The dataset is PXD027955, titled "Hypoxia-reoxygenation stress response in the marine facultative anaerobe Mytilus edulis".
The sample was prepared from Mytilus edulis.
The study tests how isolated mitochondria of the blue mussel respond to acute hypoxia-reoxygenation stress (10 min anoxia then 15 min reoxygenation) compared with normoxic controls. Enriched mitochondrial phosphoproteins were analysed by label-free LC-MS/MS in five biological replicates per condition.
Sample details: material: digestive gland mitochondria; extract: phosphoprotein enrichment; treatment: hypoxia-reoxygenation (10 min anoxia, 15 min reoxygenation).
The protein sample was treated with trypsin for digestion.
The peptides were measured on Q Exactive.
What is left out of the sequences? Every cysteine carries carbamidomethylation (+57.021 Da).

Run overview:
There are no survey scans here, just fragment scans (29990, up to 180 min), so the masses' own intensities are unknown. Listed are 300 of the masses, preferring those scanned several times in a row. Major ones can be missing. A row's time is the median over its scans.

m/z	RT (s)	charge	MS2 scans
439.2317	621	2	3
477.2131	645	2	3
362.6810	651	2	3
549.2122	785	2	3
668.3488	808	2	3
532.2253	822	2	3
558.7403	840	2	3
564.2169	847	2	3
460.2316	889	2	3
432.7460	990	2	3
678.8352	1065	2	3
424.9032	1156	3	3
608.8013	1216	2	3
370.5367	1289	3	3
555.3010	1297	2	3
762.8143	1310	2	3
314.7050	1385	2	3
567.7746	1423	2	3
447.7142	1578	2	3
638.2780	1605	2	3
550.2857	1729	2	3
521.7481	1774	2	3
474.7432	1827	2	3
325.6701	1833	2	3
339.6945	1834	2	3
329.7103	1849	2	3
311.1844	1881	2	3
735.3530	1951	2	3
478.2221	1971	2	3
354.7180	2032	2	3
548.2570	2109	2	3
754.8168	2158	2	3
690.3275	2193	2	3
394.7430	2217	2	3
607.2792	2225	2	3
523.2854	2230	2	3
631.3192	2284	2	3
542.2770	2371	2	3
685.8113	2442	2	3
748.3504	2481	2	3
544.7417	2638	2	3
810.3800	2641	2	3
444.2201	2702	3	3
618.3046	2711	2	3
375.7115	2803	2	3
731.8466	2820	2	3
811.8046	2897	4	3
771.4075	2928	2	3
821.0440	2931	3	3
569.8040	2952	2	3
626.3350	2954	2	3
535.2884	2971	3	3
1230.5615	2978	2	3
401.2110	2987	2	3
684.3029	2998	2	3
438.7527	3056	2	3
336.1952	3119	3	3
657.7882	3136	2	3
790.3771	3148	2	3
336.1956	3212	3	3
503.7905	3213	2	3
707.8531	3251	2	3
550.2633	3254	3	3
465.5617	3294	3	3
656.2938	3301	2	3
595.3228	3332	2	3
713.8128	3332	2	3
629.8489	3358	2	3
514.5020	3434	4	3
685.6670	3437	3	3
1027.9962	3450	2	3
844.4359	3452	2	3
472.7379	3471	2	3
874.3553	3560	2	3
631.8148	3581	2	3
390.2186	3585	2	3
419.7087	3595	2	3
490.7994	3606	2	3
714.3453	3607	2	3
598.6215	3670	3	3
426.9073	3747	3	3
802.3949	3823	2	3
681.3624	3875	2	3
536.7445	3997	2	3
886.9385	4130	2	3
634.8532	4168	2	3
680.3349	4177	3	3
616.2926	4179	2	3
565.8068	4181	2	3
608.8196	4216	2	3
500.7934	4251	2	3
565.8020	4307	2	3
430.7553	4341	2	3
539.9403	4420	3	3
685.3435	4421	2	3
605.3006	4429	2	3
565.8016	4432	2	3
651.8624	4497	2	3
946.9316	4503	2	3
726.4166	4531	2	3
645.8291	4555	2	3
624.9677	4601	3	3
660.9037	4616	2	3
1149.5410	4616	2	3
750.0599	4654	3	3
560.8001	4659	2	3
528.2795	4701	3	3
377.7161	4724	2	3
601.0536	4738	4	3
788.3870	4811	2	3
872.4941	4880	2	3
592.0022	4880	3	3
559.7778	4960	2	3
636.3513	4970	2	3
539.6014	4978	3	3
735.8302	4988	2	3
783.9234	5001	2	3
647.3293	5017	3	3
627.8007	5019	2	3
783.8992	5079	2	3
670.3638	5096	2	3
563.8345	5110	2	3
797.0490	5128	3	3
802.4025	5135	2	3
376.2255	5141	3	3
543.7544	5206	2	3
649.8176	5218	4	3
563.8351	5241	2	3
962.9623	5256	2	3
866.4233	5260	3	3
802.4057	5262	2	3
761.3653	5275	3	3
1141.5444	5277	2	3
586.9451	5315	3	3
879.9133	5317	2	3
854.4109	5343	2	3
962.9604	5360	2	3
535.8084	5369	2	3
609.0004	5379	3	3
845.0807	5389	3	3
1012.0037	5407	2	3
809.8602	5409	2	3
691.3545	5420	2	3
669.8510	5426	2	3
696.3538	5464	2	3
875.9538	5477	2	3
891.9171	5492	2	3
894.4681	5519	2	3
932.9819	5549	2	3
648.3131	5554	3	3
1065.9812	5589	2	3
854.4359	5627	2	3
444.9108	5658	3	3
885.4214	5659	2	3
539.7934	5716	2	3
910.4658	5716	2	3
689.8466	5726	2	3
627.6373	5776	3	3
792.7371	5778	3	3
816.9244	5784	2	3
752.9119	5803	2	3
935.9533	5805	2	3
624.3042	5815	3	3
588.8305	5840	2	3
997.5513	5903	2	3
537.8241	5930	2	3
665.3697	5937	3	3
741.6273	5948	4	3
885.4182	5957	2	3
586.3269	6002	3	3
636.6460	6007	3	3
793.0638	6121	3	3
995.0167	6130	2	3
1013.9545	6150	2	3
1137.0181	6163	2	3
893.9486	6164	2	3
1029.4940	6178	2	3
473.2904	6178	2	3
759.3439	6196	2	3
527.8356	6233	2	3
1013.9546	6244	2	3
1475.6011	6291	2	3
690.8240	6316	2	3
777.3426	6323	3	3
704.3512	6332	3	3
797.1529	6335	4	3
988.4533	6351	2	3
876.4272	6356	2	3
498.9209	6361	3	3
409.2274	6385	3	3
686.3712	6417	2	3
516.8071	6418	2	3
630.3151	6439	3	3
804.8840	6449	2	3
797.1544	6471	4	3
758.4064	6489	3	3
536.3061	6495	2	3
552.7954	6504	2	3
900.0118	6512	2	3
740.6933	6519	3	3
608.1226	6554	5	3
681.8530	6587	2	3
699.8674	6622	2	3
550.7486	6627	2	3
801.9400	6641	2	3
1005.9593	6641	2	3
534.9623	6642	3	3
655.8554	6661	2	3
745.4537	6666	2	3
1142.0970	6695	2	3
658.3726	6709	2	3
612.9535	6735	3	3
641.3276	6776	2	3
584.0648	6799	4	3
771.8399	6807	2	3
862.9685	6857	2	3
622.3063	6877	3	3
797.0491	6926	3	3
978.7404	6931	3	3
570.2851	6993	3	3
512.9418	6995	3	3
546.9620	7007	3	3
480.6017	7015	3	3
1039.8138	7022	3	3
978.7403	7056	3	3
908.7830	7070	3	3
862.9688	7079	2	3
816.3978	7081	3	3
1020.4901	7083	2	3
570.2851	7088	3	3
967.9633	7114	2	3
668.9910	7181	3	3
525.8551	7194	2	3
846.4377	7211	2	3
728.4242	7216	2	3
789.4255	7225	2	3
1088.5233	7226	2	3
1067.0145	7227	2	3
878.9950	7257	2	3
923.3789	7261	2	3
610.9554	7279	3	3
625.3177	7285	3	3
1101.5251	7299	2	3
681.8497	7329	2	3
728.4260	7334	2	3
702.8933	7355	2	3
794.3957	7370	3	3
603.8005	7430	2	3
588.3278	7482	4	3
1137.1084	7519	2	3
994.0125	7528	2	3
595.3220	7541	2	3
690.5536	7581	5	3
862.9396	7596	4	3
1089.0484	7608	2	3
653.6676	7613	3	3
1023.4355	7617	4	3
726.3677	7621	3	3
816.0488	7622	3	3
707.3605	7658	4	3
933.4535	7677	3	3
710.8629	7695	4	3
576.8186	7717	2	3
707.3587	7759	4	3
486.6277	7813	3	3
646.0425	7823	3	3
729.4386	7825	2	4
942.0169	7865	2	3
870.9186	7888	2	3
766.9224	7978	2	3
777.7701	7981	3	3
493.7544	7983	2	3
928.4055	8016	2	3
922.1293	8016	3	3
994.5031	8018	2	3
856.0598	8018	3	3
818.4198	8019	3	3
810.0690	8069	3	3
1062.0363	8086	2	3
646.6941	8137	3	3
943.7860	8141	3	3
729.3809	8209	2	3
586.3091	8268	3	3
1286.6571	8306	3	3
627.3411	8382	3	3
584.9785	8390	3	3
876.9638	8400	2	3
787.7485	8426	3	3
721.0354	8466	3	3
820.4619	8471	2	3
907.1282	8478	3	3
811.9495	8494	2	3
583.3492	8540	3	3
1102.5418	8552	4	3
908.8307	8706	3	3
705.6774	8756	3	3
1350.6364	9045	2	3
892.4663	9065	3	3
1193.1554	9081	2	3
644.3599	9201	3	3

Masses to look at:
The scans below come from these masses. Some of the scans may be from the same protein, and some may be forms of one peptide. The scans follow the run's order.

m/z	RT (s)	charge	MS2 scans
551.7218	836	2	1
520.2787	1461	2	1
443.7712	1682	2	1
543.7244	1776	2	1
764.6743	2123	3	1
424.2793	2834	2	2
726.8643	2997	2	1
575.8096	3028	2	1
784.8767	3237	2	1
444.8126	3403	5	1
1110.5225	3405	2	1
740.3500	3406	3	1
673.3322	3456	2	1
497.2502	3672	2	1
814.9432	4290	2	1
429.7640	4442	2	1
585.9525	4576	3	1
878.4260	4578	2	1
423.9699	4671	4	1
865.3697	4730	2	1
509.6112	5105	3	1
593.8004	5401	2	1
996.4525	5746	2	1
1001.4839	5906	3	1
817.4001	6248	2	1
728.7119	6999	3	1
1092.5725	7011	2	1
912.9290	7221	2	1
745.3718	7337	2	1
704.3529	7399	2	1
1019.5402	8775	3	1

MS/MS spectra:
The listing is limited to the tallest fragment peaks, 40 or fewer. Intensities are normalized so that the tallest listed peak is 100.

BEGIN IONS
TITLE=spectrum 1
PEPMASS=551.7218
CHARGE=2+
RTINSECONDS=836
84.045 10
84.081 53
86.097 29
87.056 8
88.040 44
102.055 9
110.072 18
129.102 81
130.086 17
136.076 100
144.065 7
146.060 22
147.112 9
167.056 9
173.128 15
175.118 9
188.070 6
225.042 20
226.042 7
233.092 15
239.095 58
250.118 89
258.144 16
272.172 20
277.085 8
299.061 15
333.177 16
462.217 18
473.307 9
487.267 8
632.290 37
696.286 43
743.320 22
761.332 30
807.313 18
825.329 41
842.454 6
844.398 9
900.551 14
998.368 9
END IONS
Ions assigned:
* 147.112 = y1
* 333.177 = y3
* 462.217 = y4
* 696.286 = y6
* 825.329 = y7
* 129.102 = y1-H2O
* 130.086 = y1-NH3
* 258.144 = y2-H2O
* 632.290 = y6-CH4SO
* 761.332 = y7-CH4SO
* 807.313 = y7-H2O
* 87.056 = a1
* 250.118 = a2
* 84.045 = imm E-H2O
* 84.081 = imm K-NH3
* 102.055 = imm E
* 136.076 = imm Y
Shortlist:
- NYESM[Oxidation]EGEK, confident, 99%
Protein: ERLIN (MEDL_40611, A0A8S3T2U0)

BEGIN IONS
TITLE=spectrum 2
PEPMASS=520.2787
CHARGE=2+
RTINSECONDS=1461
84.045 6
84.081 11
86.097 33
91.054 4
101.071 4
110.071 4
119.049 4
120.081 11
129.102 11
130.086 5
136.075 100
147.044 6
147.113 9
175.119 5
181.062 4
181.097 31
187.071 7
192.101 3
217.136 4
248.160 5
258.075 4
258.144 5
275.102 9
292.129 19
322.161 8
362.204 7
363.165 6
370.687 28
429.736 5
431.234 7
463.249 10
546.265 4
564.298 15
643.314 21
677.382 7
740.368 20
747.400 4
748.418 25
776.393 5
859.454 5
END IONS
Ions assigned:
* 147.113 = y1
* 248.160 = y2
* 362.204 = y3
* 463.249 = y4
* 564.298 = y5
* 677.382 = y6
* 748.418 = y7
* 292.129 = b2
* 363.165 = b3
* 129.102 = y1-H2O
* 130.086 = y1-NH3
* 859.454 = y8-NH3
* 429.736 = y8-H2O++
* 275.102 = b2-NH3
* 84.045 = imm Q-NH3
* 84.081 = imm K-NH3
* 86.097 = imm L/I
* 101.071 = imm Q
* 136.075 = imm Y
Shortlist:
- YQAITTNTK, probable, 90%
Protein: ERLIN (MEDL_40611, A0A8S3T2U0)

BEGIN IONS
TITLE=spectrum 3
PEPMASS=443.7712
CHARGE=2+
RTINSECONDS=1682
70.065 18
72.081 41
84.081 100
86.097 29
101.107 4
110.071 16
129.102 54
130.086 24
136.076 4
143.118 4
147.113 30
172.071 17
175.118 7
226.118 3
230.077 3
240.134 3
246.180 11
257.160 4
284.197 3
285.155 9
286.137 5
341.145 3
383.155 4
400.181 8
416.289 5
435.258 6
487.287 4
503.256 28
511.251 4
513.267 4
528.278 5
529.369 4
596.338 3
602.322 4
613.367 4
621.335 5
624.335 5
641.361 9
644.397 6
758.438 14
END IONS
Ions assigned:
* 147.113 = y1
* 246.180 = y2
* 644.397 = y6
* 758.438 = y7
* 641.361 = b6
* 129.102 = y1-H2O
* 130.086 = y1-NH3
* 226.118 = b2-NH3
* 624.335 = b6-NH3
* 101.107 = a1
* 613.367 = a6
* 435.258 = parent-NH3++
* 72.081 = imm V
* 84.081 = imm K-NH3
* 86.097 = imm L/I
Shortlist:
- KNALDVVK, likely, 80%
Protein: Kinesin light chain (MEDL_11661, A0A8S3QPN7), if the peptide is right

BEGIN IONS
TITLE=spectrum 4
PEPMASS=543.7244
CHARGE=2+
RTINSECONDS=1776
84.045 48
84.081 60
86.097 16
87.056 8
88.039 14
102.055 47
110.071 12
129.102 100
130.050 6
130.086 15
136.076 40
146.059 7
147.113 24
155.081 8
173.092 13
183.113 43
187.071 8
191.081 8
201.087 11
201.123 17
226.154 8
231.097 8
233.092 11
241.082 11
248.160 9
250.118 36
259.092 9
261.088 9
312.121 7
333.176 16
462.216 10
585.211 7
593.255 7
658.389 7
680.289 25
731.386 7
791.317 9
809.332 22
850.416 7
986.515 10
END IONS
Relative to scan 1, this peptide measures about 15.99 Da lighter. Recurring here: that scan's y1, y3 and y4. Shifted by that mass: that scan's y6 to 680.289, y7 to 809.332.
Ions assigned:
* 147.113 = y1
* 333.176 = y3
* 462.216 = y4
* 593.255 = y5
* 680.289 = y6
* 809.332 = y7
* 129.102 = y1-H2O
* 130.086 = y1-NH3
* 791.317 = y7-H2O
* 261.088 = b2-NH3
* 87.056 = a1
* 250.118 = a2
* 84.045 = imm E-H2O
* 84.081 = imm K-NH3
* 102.055 = imm E
* 136.076 = imm Y
Shortlist:
- NYESMEGEK, confident, 99%
Protein: ERLIN (MEDL_40611, A0A8S3T2U0)

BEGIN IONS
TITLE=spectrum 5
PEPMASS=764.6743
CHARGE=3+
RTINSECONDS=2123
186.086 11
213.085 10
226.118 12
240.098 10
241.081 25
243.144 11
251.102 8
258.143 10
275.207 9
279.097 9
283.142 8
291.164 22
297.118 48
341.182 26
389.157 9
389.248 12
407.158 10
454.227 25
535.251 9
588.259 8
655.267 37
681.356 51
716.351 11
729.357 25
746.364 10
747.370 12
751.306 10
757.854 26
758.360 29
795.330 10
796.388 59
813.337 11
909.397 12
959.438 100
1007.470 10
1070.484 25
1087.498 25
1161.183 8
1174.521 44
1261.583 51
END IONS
Ions assigned: none made
Shortlist: unassigned

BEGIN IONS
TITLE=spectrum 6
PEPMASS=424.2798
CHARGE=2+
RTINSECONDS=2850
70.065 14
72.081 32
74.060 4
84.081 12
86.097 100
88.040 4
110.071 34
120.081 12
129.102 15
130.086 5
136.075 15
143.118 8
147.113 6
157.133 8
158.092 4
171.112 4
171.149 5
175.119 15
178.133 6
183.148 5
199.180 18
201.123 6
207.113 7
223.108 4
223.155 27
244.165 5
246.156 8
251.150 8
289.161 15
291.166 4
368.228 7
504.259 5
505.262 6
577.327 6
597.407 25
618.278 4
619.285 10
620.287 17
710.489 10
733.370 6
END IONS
Ions assigned:
* 175.119 = y1
* 597.407 = y5
* 710.489 = y6
* 251.150 = b2
* 158.092 = y1-NH3
* 368.228 = y3-NH3
* 223.155 = a2
* 70.065 = imm P
* 72.081 = imm V
* 86.097 = imm L/I
* 110.071 = imm H
Shortlist:
- HIVLPIR, probable, 95%
Protein: Tumor protein p53-inducible protein 11 (MEDL_13101, A0A8S3QZE8)

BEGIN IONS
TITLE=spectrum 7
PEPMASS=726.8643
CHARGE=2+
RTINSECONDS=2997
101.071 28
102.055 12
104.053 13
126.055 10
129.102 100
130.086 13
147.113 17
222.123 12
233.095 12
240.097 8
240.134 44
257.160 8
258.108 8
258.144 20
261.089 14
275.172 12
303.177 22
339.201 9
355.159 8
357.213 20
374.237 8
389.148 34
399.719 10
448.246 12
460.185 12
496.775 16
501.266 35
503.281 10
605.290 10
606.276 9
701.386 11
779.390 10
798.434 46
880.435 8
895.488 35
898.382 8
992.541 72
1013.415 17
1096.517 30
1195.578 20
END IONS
Ions assigned:
* 147.113 = y1
* 275.172 = y2
* 374.237 = y3
* 503.281 = y4
* 779.390 = y6
* 880.435 = y7
* 1096.517 = y9
* 1195.578 = y10
* 258.144 = b2
* 357.213 = b3
* 129.102 = y1-H2O
* 130.086 = y1-NH3
* 257.160 = y2-H2O
* 240.134 = b2-H2O
* 339.201 = b3-H2O
* 102.055 = a1
* 101.071 = imm Q
Shortlist:
- EKVSETFEEVQK, confident, 99%
Protein: TIM44 (MEDL_51466, A0A8S3U6B7)

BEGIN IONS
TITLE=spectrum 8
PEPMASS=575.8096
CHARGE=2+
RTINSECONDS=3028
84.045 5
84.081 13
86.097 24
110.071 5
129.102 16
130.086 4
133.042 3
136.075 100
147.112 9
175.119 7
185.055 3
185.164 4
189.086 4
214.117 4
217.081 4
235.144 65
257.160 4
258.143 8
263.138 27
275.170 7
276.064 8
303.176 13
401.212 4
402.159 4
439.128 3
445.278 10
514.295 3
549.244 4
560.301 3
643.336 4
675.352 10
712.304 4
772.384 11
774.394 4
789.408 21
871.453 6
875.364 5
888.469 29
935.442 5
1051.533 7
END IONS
Ions assigned:
* 147.112 = y1
* 275.170 = y2
* 445.278 = y4
* 789.408 = y7
* 888.469 = y8
* 1051.533 = y9
* 263.138 = b2
* 129.102 = y1-H2O
* 130.086 = y1-NH3
* 257.160 = y2-H2O
* 258.143 = y2-NH3
* 772.384 = y7-NH3
* 871.453 = y8-NH3
* 235.144 = a2
* 214.117 = int(VN)
* 402.159 = int(NTEG)
* 84.045 = imm E-H2O
* 84.081 = imm K-NH3
* 86.097 = imm L/I
* 136.075 = imm Y
Shortlist:
- VYVNTEGIQK, confident, 99%
Protein: GNPAT (MEDL_4526, A0A8S3Q2U0)

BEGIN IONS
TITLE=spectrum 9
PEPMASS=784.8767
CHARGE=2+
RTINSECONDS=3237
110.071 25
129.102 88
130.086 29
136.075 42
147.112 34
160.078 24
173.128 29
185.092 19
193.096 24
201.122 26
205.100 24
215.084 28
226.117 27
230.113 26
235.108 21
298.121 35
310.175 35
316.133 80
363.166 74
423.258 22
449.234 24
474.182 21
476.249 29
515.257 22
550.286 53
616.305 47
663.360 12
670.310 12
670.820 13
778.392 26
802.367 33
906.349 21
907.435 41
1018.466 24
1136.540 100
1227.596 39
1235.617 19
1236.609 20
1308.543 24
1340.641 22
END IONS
Ions assigned:
* 147.112 = y1
* 449.234 = y4
* 550.286 = y5
* 663.360 = y6
* 778.392 = y7
* 907.435 = y8
* 1136.540 = y10
* 1235.617 = y11
* 129.102 = y1-H2O
* 130.086 = y1-NH3
* 1018.466 = y9-NH3
* 215.084 = b2-H2O
* 316.133 = b3-H2O
* 205.100 = a2
* 474.182 = int(TQED)
Shortlist:
- MTTVTQEDITSNTK, confident, 99%
Protein: Kinesin light chain (MEDL_11661, A0A8S3QPN7)

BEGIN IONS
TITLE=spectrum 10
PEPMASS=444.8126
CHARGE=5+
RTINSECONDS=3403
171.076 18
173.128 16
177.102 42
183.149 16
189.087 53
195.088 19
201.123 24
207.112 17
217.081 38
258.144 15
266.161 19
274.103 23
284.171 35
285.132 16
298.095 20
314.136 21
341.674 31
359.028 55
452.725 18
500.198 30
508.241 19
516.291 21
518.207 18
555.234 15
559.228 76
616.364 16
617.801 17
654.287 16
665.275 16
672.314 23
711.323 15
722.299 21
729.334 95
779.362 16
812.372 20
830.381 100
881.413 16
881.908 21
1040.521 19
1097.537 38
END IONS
Ions assigned:
* 284.171 = y2
* 559.228 = y4
* 672.314 = y5
* 729.334 = y6
* 830.381 = y7
* 1040.521 = y9
* 1097.537 = y10
* 617.801 = y11++
* 779.362 = y14++
* 881.413 = y16++
* 266.161 = y2-H2O
* 711.323 = y6-H2O
* 812.372 = y7-H2O
* 173.128 = int(IS-CO)
* 189.087 = int(SE-CO)
* 195.088 = int(GH)
* 201.123 = int(IS)
* 217.081 = int(SE)
* 258.144 = int(GIS)
* 274.103 = int(SEG)
* 298.095 = int(CH)
* 881.908 = y16++ iso1
Shortlist:
- AGISEGFEGHHGPITGIDCHK picked at isotope +1, confident, 99%
Protein: DYNC1I (MEDL_37936, A0A8S3T6Y6)

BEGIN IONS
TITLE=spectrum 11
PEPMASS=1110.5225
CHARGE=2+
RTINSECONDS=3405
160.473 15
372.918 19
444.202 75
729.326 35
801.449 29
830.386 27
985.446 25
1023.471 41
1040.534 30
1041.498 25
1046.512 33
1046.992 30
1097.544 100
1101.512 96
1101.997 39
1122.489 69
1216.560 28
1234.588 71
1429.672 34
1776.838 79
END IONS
Ions assigned:
* 444.202 = y3
* 729.326 = y6
* 830.386 = y7
* 1040.534 = y9
* 1097.544 = y10
* 1234.588 = y11
* 985.446 = b10
* 1122.489 = b11
* 1101.512 = parent-NH3++
Shortlist:
- AGISEGFEGHHGPITGIDCHK picked at isotope +1, probable, 90%
Protein: DYNC1I (MEDL_37936, A0A8S3T6Y6)

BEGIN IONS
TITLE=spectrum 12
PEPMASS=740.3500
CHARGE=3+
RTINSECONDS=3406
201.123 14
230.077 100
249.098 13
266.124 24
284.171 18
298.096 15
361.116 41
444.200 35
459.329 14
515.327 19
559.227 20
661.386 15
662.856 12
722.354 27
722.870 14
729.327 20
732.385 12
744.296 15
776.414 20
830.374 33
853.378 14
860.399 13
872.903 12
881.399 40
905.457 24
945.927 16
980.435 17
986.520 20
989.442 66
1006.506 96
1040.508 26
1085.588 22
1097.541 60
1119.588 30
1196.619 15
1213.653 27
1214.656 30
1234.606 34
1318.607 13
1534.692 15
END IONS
Ions assigned:
* 284.171 = y2
* 444.200 = y3
* 559.227 = y4
* 729.327 = y6
* 830.374 = y7
* 1040.508 = y9
* 1097.541 = y10
* 1234.606 = y11
* 881.399 = y16++
* 945.927 = y17++
* 989.442 = y18++
* 872.903 = y16-NH3++
* 980.435 = y18-H2O++
Shortlist:
- AGISEGFEGHHGPITGIDCHK, confident, 99%
Protein: DYNC1I (MEDL_37936, A0A8S3T6Y6)

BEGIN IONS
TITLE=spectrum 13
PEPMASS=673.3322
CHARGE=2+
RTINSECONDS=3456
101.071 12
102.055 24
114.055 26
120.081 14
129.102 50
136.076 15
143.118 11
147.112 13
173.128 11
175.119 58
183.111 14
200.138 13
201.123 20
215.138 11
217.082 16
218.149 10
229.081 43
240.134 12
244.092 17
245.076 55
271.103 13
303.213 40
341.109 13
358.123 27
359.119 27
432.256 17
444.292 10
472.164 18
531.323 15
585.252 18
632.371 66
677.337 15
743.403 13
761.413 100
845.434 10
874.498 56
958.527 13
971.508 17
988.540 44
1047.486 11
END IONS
Ions assigned:
* 175.119 = y1
* 303.213 = y2
* 432.256 = y3
* 531.323 = y4
* 632.371 = y5
* 761.413 = y6
* 874.498 = y7
* 988.540 = y8
* 114.055 = b1
* 229.081 = b2
* 358.123 = b3
* 472.164 = b4
* 585.252 = b5
* 743.403 = y6-H2O
* 971.508 = y8-NH3
* 173.128 = int(TV-CO)
* 183.111 = int(TV-H2O)
* 201.123 = int(TV)
* 217.082 = int(DE-CO)
* 244.092 = int(EN)
* 245.076 = int(DE)
* 341.109 = int(DEN-H2O)
* 359.119 = int(DEN)
* 102.055 = imm E
Shortlist:
- [Acetyl]-ADENLETVEKR, confident, 99%
Protein: DCTN3 (MEDL_37441, A0A8S3SUE6)

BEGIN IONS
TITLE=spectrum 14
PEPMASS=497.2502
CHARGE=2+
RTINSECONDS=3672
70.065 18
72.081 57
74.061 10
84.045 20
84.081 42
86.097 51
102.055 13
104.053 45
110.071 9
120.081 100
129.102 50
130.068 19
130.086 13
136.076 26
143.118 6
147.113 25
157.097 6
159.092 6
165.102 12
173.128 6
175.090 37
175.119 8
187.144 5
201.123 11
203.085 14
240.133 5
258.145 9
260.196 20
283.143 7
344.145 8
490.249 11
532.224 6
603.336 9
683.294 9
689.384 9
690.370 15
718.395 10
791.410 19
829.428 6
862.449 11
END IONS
Ions assigned:
* 147.113 = y1
* 260.196 = y2
* 490.249 = y4
* 603.336 = y5
* 690.370 = y6
* 791.410 = y7
* 862.449 = y8
* 203.085 = b2
* 129.102 = y1-H2O
* 130.086 = y1-NH3
* 175.090 = a2
* 344.145 = int(IDD)
* 74.061 = imm T
* 84.081 = imm K-NH3
* 86.097 = imm L/I
* 104.053 = imm M
Shortlist:
- MATSIDDLK, confident, 99%
Protein: AQP4 (MEDL_45480, A0A8S3TND3)

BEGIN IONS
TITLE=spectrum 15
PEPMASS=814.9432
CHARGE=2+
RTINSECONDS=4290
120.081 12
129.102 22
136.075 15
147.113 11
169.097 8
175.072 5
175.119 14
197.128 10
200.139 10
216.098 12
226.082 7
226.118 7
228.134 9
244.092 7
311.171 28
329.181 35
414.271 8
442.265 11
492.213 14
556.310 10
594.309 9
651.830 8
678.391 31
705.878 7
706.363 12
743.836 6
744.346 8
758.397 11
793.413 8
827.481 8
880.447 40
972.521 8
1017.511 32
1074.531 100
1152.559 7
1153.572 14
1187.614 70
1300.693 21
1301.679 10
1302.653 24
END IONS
Ions assigned:
* 175.119 = y1
* 678.391 = y5
* 793.413 = y6
* 880.447 = y7
* 1017.511 = y8
* 1074.531 = y9
* 1187.614 = y10
* 594.309 = y10++
* 1300.693 = y11
* 758.397 = y13++
* 329.181 = b3
* 442.265 = b4
* 705.878 = y12-H2O++
* 706.363 = y12-NH3++
* 311.171 = b3-H2O
* 414.271 = a4
* 216.098 = int(SQ)
* 244.092 = int(DQ)
* 136.075 = imm Y
Shortlist:
- LSQILGHSDQLYVR, confident, 99%
Protein: Tumor protein p53-inducible protein 11 (MEDL_13101, A0A8S3QZE8)

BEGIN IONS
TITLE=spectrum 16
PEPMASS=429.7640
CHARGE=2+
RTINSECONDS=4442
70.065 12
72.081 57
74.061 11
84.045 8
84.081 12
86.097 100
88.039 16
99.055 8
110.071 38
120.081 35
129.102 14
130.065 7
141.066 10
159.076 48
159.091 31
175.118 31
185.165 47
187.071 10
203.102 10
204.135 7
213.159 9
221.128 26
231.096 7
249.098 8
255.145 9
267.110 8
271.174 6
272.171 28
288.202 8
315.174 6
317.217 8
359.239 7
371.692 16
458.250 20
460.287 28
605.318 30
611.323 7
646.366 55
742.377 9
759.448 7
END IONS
Ions assigned:
* 175.118 = y1
* 288.202 = y2
* 359.239 = y3
* 460.287 = y4
* 646.366 = y5
* 759.448 = y6
* 213.159 = b2
* 271.174 = y2-NH3
* 315.174 = y5-NH3++
* 185.165 = a2
* 72.081 = imm V
* 74.061 = imm T
* 86.097 = imm L/I
* 159.091 = imm W
Shortlist:
- VLWTAIR, confident, 99%
Protein: GDP-Man:Man(3)GlcNAc(2)-PP-Dol alpha-1,2-mannosyltransferase (MEDL_27581, A0A8S3S631)

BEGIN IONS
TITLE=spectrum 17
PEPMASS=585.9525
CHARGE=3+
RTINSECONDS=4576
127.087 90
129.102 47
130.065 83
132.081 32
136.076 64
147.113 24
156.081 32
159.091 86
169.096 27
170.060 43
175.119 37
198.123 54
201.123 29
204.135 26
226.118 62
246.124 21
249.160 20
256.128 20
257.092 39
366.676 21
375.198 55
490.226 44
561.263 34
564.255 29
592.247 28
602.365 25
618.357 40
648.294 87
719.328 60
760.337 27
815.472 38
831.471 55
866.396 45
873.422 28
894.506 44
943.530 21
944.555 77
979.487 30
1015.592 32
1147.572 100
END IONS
Ions assigned:
* 147.113 = y1
* 204.135 = y2
* 375.198 = y4
* 490.226 = y5
* 561.263 = y6
* 648.294 = y7
* 719.328 = y8
* 866.396 = y9
* 979.487 = y10
* 1147.572 = y12
* 129.102 = y1-H2O
* 246.124 = a2
* 159.091 = imm W
Shortlist:
- WSPTHPALFASADGNGK, confident, 99%
Protein: DYNC1I (MEDL_37936, A0A8S3T6Y6)

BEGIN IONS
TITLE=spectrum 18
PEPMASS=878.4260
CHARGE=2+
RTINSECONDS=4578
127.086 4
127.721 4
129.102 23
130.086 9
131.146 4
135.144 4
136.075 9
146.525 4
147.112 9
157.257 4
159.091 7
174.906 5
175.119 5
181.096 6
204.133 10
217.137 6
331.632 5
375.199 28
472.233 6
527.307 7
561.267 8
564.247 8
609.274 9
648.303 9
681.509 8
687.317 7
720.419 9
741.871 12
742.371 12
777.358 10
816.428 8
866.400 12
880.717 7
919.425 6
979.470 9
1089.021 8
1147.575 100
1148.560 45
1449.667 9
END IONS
The same neutral mass as scan 17, at another charge and at about the same time. The peaks in common include scan 17's y1, y2, y4, y6, y7, y9, y10 and y12.
Ions assigned:
* 147.112 = y1
* 204.133 = y2
* 375.199 = y4
* 561.267 = y6
* 648.303 = y7
* 866.400 = y9
* 979.470 = y10
* 1147.575 = y12
* 741.871 = y15++
* 609.274 = b5
* 777.358 = b7
* 129.102 = y1-H2O
* 130.086 = y1-NH3
* 159.091 = imm W
* 742.371 = y15++ iso1
Shortlist:
- WSPTHPALFASADGNGK, confident, 99%
Protein: DYNC1I (MEDL_37936, A0A8S3T6Y6)

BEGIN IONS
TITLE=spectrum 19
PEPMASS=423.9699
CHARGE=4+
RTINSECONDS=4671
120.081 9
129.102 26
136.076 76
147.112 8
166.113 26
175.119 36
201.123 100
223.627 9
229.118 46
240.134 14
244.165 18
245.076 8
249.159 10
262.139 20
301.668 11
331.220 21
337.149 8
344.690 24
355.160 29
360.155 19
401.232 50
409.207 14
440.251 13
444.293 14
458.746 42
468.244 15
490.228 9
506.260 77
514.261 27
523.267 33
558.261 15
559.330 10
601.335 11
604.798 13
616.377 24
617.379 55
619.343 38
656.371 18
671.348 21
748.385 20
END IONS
Ions assigned:
* 175.119 = y1
* 331.220 = y2
* 166.113 = y2++
* 223.627 = y3++
* 344.690 = y5++
* 401.232 = y6++
* 458.746 = y7++
* 523.267 = y8++
* 604.798 = y9++
* 558.261 = y4-NH3
* 671.348 = y5-NH3
* 514.261 = y8-H2O++
* 240.134 = b2-NH3
* 120.081 = b2-H2O++
* 355.160 = b3-NH3
* 468.244 = b4-NH3
* 201.123 = int(DI-CO)
* 229.118 = int(DI)
* 245.076 = int(ED)
* 136.076 = imm Y
Shortlist:
- QKDIYEDILEDRR, confident, 99%
Protein: GNPAT (MEDL_4526, A0A8S3Q2U0)

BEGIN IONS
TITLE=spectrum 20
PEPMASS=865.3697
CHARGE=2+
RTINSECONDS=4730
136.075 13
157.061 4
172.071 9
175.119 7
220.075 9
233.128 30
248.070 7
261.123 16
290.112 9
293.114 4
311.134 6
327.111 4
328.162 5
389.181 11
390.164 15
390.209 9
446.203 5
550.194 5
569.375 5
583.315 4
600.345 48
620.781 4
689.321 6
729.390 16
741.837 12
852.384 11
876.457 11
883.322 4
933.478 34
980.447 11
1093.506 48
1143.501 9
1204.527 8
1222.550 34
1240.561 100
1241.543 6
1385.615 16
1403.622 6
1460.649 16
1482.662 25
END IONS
Ions assigned:
* 175.119 = y1
* 390.209 = y4
* 600.345 = y6
* 729.390 = y7
* 876.457 = y8
* 933.478 = y9
* 1093.506 = y10
* 1222.550 = y11
* 1385.615 = y12
* 1482.662 = y13
* 741.837 = y13++
* 248.070 = b2
* 583.315 = y6-NH3
* 327.111 = b3-H2O
* 220.075 = a2
* 233.128 = int(PY-CO)
* 261.123 = int(PY)
* 293.114 = int(YE)
* 390.164 = int(PYE)
* 550.194 = int(PYEC)
* 136.075 = imm Y
Shortlist:
- CSPYECGFEPIGSAR, confident, 99%
Protein: NADH-ubiquinone oxidoreductase chain 3 (ND3, Q00568)

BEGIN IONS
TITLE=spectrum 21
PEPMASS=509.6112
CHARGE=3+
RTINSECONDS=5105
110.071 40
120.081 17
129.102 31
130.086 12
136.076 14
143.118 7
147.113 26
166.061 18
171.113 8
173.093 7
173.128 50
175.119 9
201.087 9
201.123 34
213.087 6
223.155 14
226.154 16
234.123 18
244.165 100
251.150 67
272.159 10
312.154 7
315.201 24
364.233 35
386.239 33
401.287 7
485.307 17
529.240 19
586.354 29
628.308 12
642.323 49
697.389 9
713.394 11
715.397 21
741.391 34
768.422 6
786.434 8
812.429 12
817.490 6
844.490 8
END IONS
Ions assigned:
* 147.113 = y1
* 244.165 = y2
* 315.201 = y3
* 386.239 = y4
* 485.307 = y5
* 586.354 = y6
* 715.397 = y7
* 786.434 = y8
* 251.150 = b2
* 364.233 = b3
* 642.323 = b5
* 741.391 = b6
* 812.429 = b7
* 129.102 = y1-H2O
* 130.086 = y1-NH3
* 226.154 = y2-H2O
* 697.389 = y7-H2O
* 768.422 = y8-H2O
* 223.155 = a2
* 713.394 = a6
* 143.118 = int(VA-CO)
* 171.113 = int(VA)
* 173.093 = int(AE-CO)
* 173.128 = int(TV-CO)
* 201.087 = int(AE)
* 201.123 = int(TV)
* 272.159 = int(TVA)
* 529.240 = int(HLYD)
* 110.071 = imm H
* 136.076 = imm Y
Shortlist:
- IHLYDVAETVAAPK, confident, 99%
Protein: DYNC1I (MEDL_37936, A0A8S3T6Y6)

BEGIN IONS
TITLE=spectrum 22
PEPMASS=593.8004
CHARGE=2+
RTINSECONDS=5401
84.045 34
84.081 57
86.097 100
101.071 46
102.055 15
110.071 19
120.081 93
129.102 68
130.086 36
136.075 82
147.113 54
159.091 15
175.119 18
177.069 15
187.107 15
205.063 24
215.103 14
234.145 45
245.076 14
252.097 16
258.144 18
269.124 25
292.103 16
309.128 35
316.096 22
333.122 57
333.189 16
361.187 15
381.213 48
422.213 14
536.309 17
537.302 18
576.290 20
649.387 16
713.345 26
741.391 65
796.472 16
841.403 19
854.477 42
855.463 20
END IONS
Ions assigned:
* 147.113 = y1
* 234.145 = y2
* 381.213 = y3
* 537.302 = y5
* 741.391 = y7
* 854.477 = y8
* 205.063 = b2
* 333.122 = b3
* 129.102 = y1-H2O
* 130.086 = y1-NH3
* 269.124 = b3-CH4SO
* 316.096 = b3-NH3
* 177.069 = a2
* 361.187 = int(FGGV)
* 84.045 = imm Q-NH3
* 84.081 = imm K-NH3
* 86.097 = imm L/I
* 101.071 = imm Q
* 120.081 = imm F
Shortlist:
- M[Oxidation]GQLFGGVFSK, confident, 99%
Protein: TIM44 (MEDL_51466, A0A8S3U6B7)

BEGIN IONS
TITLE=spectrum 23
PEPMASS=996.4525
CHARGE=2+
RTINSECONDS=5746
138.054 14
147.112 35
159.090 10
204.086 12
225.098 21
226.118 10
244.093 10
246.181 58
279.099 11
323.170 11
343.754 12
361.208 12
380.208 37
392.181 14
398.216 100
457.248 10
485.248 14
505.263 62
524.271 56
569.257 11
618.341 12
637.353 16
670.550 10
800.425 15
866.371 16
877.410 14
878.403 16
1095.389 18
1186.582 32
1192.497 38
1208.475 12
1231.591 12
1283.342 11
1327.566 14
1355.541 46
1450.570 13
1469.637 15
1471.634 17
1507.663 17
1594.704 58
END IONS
Ions assigned:
* 147.112 = y1
* 246.181 = y2
* 361.208 = y3
* 524.271 = y4
* 637.353 = y5
* 800.425 = y6
* 1507.663 = y12
* 1594.704 = y13
* 866.371 = y14++
* 398.216 = b3
* 485.248 = b4
* 1192.497 = b10
* 1355.541 = b11
* 380.208 = b3-H2O
* 225.098 = int(HS)
* 279.099 = int(DY)
* 392.181 = int(DYI)
Shortlist:
- FLHSFEDNSDYIYDVK, confident, 99%
Protein: DYNC1I (MEDL_37936, A0A8S3T6Y6)

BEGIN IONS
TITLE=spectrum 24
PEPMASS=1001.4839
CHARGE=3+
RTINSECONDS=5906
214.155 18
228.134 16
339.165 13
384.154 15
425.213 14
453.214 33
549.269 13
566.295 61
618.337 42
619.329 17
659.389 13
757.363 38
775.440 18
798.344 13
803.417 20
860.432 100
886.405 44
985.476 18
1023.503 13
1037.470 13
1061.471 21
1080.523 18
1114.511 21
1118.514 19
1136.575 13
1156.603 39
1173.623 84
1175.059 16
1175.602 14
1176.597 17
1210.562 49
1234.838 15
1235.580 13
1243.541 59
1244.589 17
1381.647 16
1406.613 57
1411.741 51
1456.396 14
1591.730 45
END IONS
Ions assigned:
* 757.363 = y5
* 886.405 = y6
* 985.476 = y7
* 1114.511 = y8
* 1243.541 = y9
* 1406.613 = y10
* 1591.730 = y12
* 1118.514 = y17++
* 1175.059 = y18++
* 1210.562 = y19++
* 339.165 = b3-NH3
* 453.214 = b4-NH3
* 566.295 = b5-NH3
* 214.155 = a2
* 228.134 = int(LN)
Shortlist:
- QLNNLALLCQN[Deamidated]QGKYEEVEQYYQR, unlikely, 35%
- QLNNLALLCQ[Deamidated]NQGKYEEVEQYYQR, unlikely, 25%
- QLNNLALLCQNQ[Deamidated]GKYEEVEQYYQR, unlikely, 15%
The peaks do not settle the modification site.
Protein: Kinesin light chain (MEDL_11661, A0A8S3QPN7), if the peptide is right

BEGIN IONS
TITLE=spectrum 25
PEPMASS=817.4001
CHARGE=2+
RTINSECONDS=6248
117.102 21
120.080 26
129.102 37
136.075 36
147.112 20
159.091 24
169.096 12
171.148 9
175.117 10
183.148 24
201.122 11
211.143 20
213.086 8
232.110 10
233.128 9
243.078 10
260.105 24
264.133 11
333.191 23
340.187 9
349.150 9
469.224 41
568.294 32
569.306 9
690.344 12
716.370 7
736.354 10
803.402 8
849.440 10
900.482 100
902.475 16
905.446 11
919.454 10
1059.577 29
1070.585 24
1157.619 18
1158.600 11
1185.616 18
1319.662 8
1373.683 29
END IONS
Ions assigned:
* 147.112 = y1
* 333.191 = y2
* 690.344 = y5
* 900.482 = y7
* 1070.585 = y9
* 1157.619 = y10
* 1373.683 = y12
* 260.105 = b2
* 129.102 = y1-H2O
* 232.110 = a2
* 340.187 = int(PIE)
* 568.294 = int(PIEEV)
* 159.091 = imm W
Shortlist:
- VCSESGLPIEEVWK picked at isotope +1, confident, 99%
Protein: GNPAT (MEDL_4526, A0A8S3Q2U0)

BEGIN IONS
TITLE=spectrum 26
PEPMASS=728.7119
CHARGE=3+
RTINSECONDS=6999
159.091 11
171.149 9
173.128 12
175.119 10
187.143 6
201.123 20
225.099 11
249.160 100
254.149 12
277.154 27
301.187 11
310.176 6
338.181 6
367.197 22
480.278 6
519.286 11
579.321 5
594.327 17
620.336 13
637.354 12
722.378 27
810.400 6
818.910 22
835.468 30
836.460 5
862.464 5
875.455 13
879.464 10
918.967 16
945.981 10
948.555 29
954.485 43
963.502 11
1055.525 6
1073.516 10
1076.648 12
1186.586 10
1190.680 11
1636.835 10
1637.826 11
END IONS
Ions assigned:
* 310.176 = y2
* 367.197 = y3
* 480.278 = y4
* 594.327 = y5
* 722.378 = y6
* 835.468 = y7
* 948.555 = y8
* 1076.648 = y9
* 1190.680 = y10
* 1636.835 = y14
* 818.910 = y14++
* 875.455 = y15++
* 918.967 = y16++
* 954.485 = y17++
* 277.154 = b2
* 810.400 = y14-NH3++
* 945.981 = y17-NH3++
* 249.160 = a2
* 173.128 = int(SL-CO)
* 201.123 = int(SL)
* 1637.826 = y14 iso1
Shortlist:
- YIASLSDDENKLIQNLGYK, confident, 99%
Protein: GNPAT (MEDL_4526, A0A8S3Q2U0)

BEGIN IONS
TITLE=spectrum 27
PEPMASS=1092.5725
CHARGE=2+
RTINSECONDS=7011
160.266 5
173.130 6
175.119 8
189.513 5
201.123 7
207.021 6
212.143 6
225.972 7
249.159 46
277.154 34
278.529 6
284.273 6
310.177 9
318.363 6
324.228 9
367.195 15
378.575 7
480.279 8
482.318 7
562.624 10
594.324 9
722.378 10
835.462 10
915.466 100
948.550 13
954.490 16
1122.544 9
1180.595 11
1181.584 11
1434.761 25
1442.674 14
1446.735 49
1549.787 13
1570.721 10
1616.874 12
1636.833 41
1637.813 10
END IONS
The same neutral mass as scan 26, at another charge and at about the same time. Shared peaks include that scan's y3, y4, y5, y6, y7, y8, y14 and y17++.
Ions assigned:
* 310.177 = y2
* 367.195 = y3
* 480.279 = y4
* 594.324 = y5
* 722.378 = y6
* 835.462 = y7
* 948.550 = y8
* 1434.761 = y12
* 1549.787 = y13
* 1636.833 = y14
* 954.490 = y17++
* 277.154 = b2
* 249.159 = a2
* 201.123 = int(SL)
Shortlist:
- YIASLSDDENKLIQNLGYK, probable, 90%
Protein: GNPAT (MEDL_4526, A0A8S3Q2U0)

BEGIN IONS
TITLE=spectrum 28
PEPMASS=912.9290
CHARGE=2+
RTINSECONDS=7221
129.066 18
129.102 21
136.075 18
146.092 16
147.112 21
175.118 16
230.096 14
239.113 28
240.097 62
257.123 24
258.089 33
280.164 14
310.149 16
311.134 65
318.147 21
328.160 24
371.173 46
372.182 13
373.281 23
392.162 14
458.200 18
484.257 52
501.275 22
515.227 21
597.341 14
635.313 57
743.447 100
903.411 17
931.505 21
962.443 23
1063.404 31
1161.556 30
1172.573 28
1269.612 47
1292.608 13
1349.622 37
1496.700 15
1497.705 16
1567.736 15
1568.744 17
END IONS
Ions assigned: none made
Shortlist: no reliable match

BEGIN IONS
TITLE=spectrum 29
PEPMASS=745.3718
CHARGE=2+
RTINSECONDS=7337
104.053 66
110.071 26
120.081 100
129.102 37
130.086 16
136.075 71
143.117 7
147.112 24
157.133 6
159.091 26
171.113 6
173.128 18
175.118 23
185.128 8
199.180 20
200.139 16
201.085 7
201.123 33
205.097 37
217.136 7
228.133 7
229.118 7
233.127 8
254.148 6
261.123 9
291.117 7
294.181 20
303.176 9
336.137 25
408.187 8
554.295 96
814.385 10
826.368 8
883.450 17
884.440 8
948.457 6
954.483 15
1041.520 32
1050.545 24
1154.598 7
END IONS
Ions assigned:
* 147.112 = y1
* 294.181 = y2
* 554.295 = y4
* 883.450 = y7
* 954.483 = y8
* 1041.520 = y9
* 1154.598 = y10
* 205.097 = b2
* 336.137 = b3
* 129.102 = y1-H2O
* 130.086 = y1-NH3
* 173.128 = int(LS-CO)
* 201.123 = int(LS)
* 233.127 = int(PY-CO)
* 261.123 = int(PY)
* 408.187 = int(PYF)
* 104.053 = imm M
* 120.081 = imm F
* 136.075 = imm Y
Shortlist:
- FGMLSASLEPYFK, confident, 99%
Protein: GNPAT (MEDL_4526, A0A8S3Q2U0)

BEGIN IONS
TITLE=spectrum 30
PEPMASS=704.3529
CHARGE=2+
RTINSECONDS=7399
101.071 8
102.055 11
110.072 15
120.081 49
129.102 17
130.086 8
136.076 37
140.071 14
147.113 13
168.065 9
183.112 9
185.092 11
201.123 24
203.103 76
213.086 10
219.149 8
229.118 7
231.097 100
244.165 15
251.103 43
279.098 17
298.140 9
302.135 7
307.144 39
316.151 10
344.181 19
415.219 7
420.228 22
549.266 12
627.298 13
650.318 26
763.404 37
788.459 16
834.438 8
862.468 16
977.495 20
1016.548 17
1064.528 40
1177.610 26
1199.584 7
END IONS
Ions assigned:
* 147.113 = y1
* 307.144 = y2
* 420.228 = y3
* 549.266 = y4
* 650.318 = y5
* 763.404 = y6
* 862.468 = y7
* 977.495 = y8
* 1064.528 = y9
* 1177.610 = y10
* 231.097 = b2
* 344.181 = b3
* 129.102 = y1-H2O
* 130.086 = y1-NH3
* 213.086 = b2-H2O
* 627.298 = b6-H2O
* 203.103 = a2
* 183.112 = int(LS-H2O)
* 201.123 = int(LS)
* 298.140 = int(LSD-H2O)
* 302.135 = int(SDV)
* 316.151 = int(LSD)
* 415.219 = int(LSDV)
* 102.055 = imm E
Shortlist:
- TELSDVLTEICK, confident, 99%
Protein: TIM44 (MEDL_51466, A0A8S3U6B7)

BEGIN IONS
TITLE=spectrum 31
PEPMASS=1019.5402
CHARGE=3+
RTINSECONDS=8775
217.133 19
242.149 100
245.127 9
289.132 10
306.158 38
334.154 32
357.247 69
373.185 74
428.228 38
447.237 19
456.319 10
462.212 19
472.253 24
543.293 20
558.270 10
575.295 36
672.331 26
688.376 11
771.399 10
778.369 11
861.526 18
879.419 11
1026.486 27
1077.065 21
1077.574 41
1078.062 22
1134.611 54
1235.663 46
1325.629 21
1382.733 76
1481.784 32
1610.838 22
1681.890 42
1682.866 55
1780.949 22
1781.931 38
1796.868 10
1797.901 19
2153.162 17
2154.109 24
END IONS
Ions assigned: none made
Shortlist: unknown

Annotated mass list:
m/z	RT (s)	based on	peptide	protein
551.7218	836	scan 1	NYESM[Oxidation]EGEK	ERLIN (A0A8S3T2U0)
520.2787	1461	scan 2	YQAITTNTK	ERLIN (A0A8S3T2U0)
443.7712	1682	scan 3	KNALDVVK (uncertain)	Kinesin light chain (A0A8S3QPN7), if the peptide is right
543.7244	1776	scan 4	NYESMEGEK	ERLIN (A0A8S3T2U0)
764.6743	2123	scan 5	unlabelled	-
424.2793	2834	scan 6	HIVLPIR	Tumor protein p53-inducible protein 11 (A0A8S3QZE8)
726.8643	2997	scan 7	EKVSETFEEVQK	TIM44 (A0A8S3U6B7)
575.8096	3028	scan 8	VYVNTEGIQK	GNPAT (A0A8S3Q2U0)
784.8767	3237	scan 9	MTTVTQEDITSNTK	Kinesin light chain (A0A8S3QPN7)
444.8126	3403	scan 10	AGISEGFEGHHGPITGIDCHK picked at isotope +1	DYNC1I (A0A8S3T6Y6)
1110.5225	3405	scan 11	AGISEGFEGHHGPITGIDCHK picked at isotope +1	DYNC1I (A0A8S3T6Y6)
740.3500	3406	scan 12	AGISEGFEGHHGPITGIDCHK	DYNC1I (A0A8S3T6Y6)
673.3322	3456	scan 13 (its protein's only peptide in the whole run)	[Acetyl]-ADENLETVEKR	DCTN3 (A0A8S3SUE6) (rests on one peptide)
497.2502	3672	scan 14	MATSIDDLK	AQP4 (A0A8S3TND3)
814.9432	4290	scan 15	LSQILGHSDQLYVR	Tumor protein p53-inducible protein 11 (A0A8S3QZE8)
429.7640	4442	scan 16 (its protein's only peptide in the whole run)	VLWTAIR	GDP-Man:Man(3)GlcNAc(2)-PP-Dol alpha-1,2-mannosyltransferase (A0A8S3S631) (rests on one peptide)
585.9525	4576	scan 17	WSPTHPALFASADGNGK	DYNC1I (A0A8S3T6Y6)
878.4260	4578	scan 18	WSPTHPALFASADGNGK	DYNC1I (A0A8S3T6Y6)
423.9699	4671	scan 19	QKDIYEDILEDRR	GNPAT (A0A8S3Q2U0)
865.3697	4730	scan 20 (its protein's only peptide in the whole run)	CSPYECGFEPIGSAR	ND3 (rests on one peptide)
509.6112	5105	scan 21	IHLYDVAETVAAPK	DYNC1I (A0A8S3T6Y6)
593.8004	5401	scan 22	M[Oxidation]GQLFGGVFSK	TIM44 (A0A8S3U6B7)
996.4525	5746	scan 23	FLHSFEDNSDYIYDVK	DYNC1I (A0A8S3T6Y6)
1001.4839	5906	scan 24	QLNNLALLCQN[Deamidated]QGKYEEVEQYYQR (only a guess)	Kinesin light chain (A0A8S3QPN7), if the peptide is right
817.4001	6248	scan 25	VCSESGLPIEEVWK picked at isotope +1	GNPAT (A0A8S3Q2U0)
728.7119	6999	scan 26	YIASLSDDENKLIQNLGYK	GNPAT (A0A8S3Q2U0)
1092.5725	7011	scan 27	YIASLSDDENKLIQNLGYK	GNPAT (A0A8S3Q2U0)
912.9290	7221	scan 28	unlabelled	-
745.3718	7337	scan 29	FGMLSASLEPYFK	GNPAT (A0A8S3Q2U0)
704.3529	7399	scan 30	TELSDVLTEICK	TIM44 (A0A8S3U6B7)
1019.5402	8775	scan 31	unlabelled	-

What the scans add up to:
- Scans 1, 2 and 4: 2 peptides of ERLIN (MEDL_40611, A0A8S3T2U0). These scans cover residues 164-172 and 268-276 of its 311 residues.
- Scans 6 and 15: 2 peptides of Tumor protein p53-inducible protein 11 (MEDL_13101, A0A8S3QZE8). These scans cover residues 45-58 and 101-107 of its 155 residues.
- Scans 7, 22 and 30: 3 peptides of TIM44 (MEDL_51466, A0A8S3U6B7). These scans cover residues 140-151 and 322-344 of its 389 residues.
- Scans 8, 19, 25, 26, 27 and 29: 5 peptides of GNPAT (MEDL_4526, A0A8S3Q2U0). These scans cover residues 22-34, 79-92, 128-137, 248-260 and 344-362 of its 583 residues.
- Scans 10, 11, 12, 17, 18, 21 and 23: 4 peptides of DYNC1I (MEDL_37936, A0A8S3T6Y6). These scans cover residues 495-515, 545-577 and 623-636 of its 672 residues.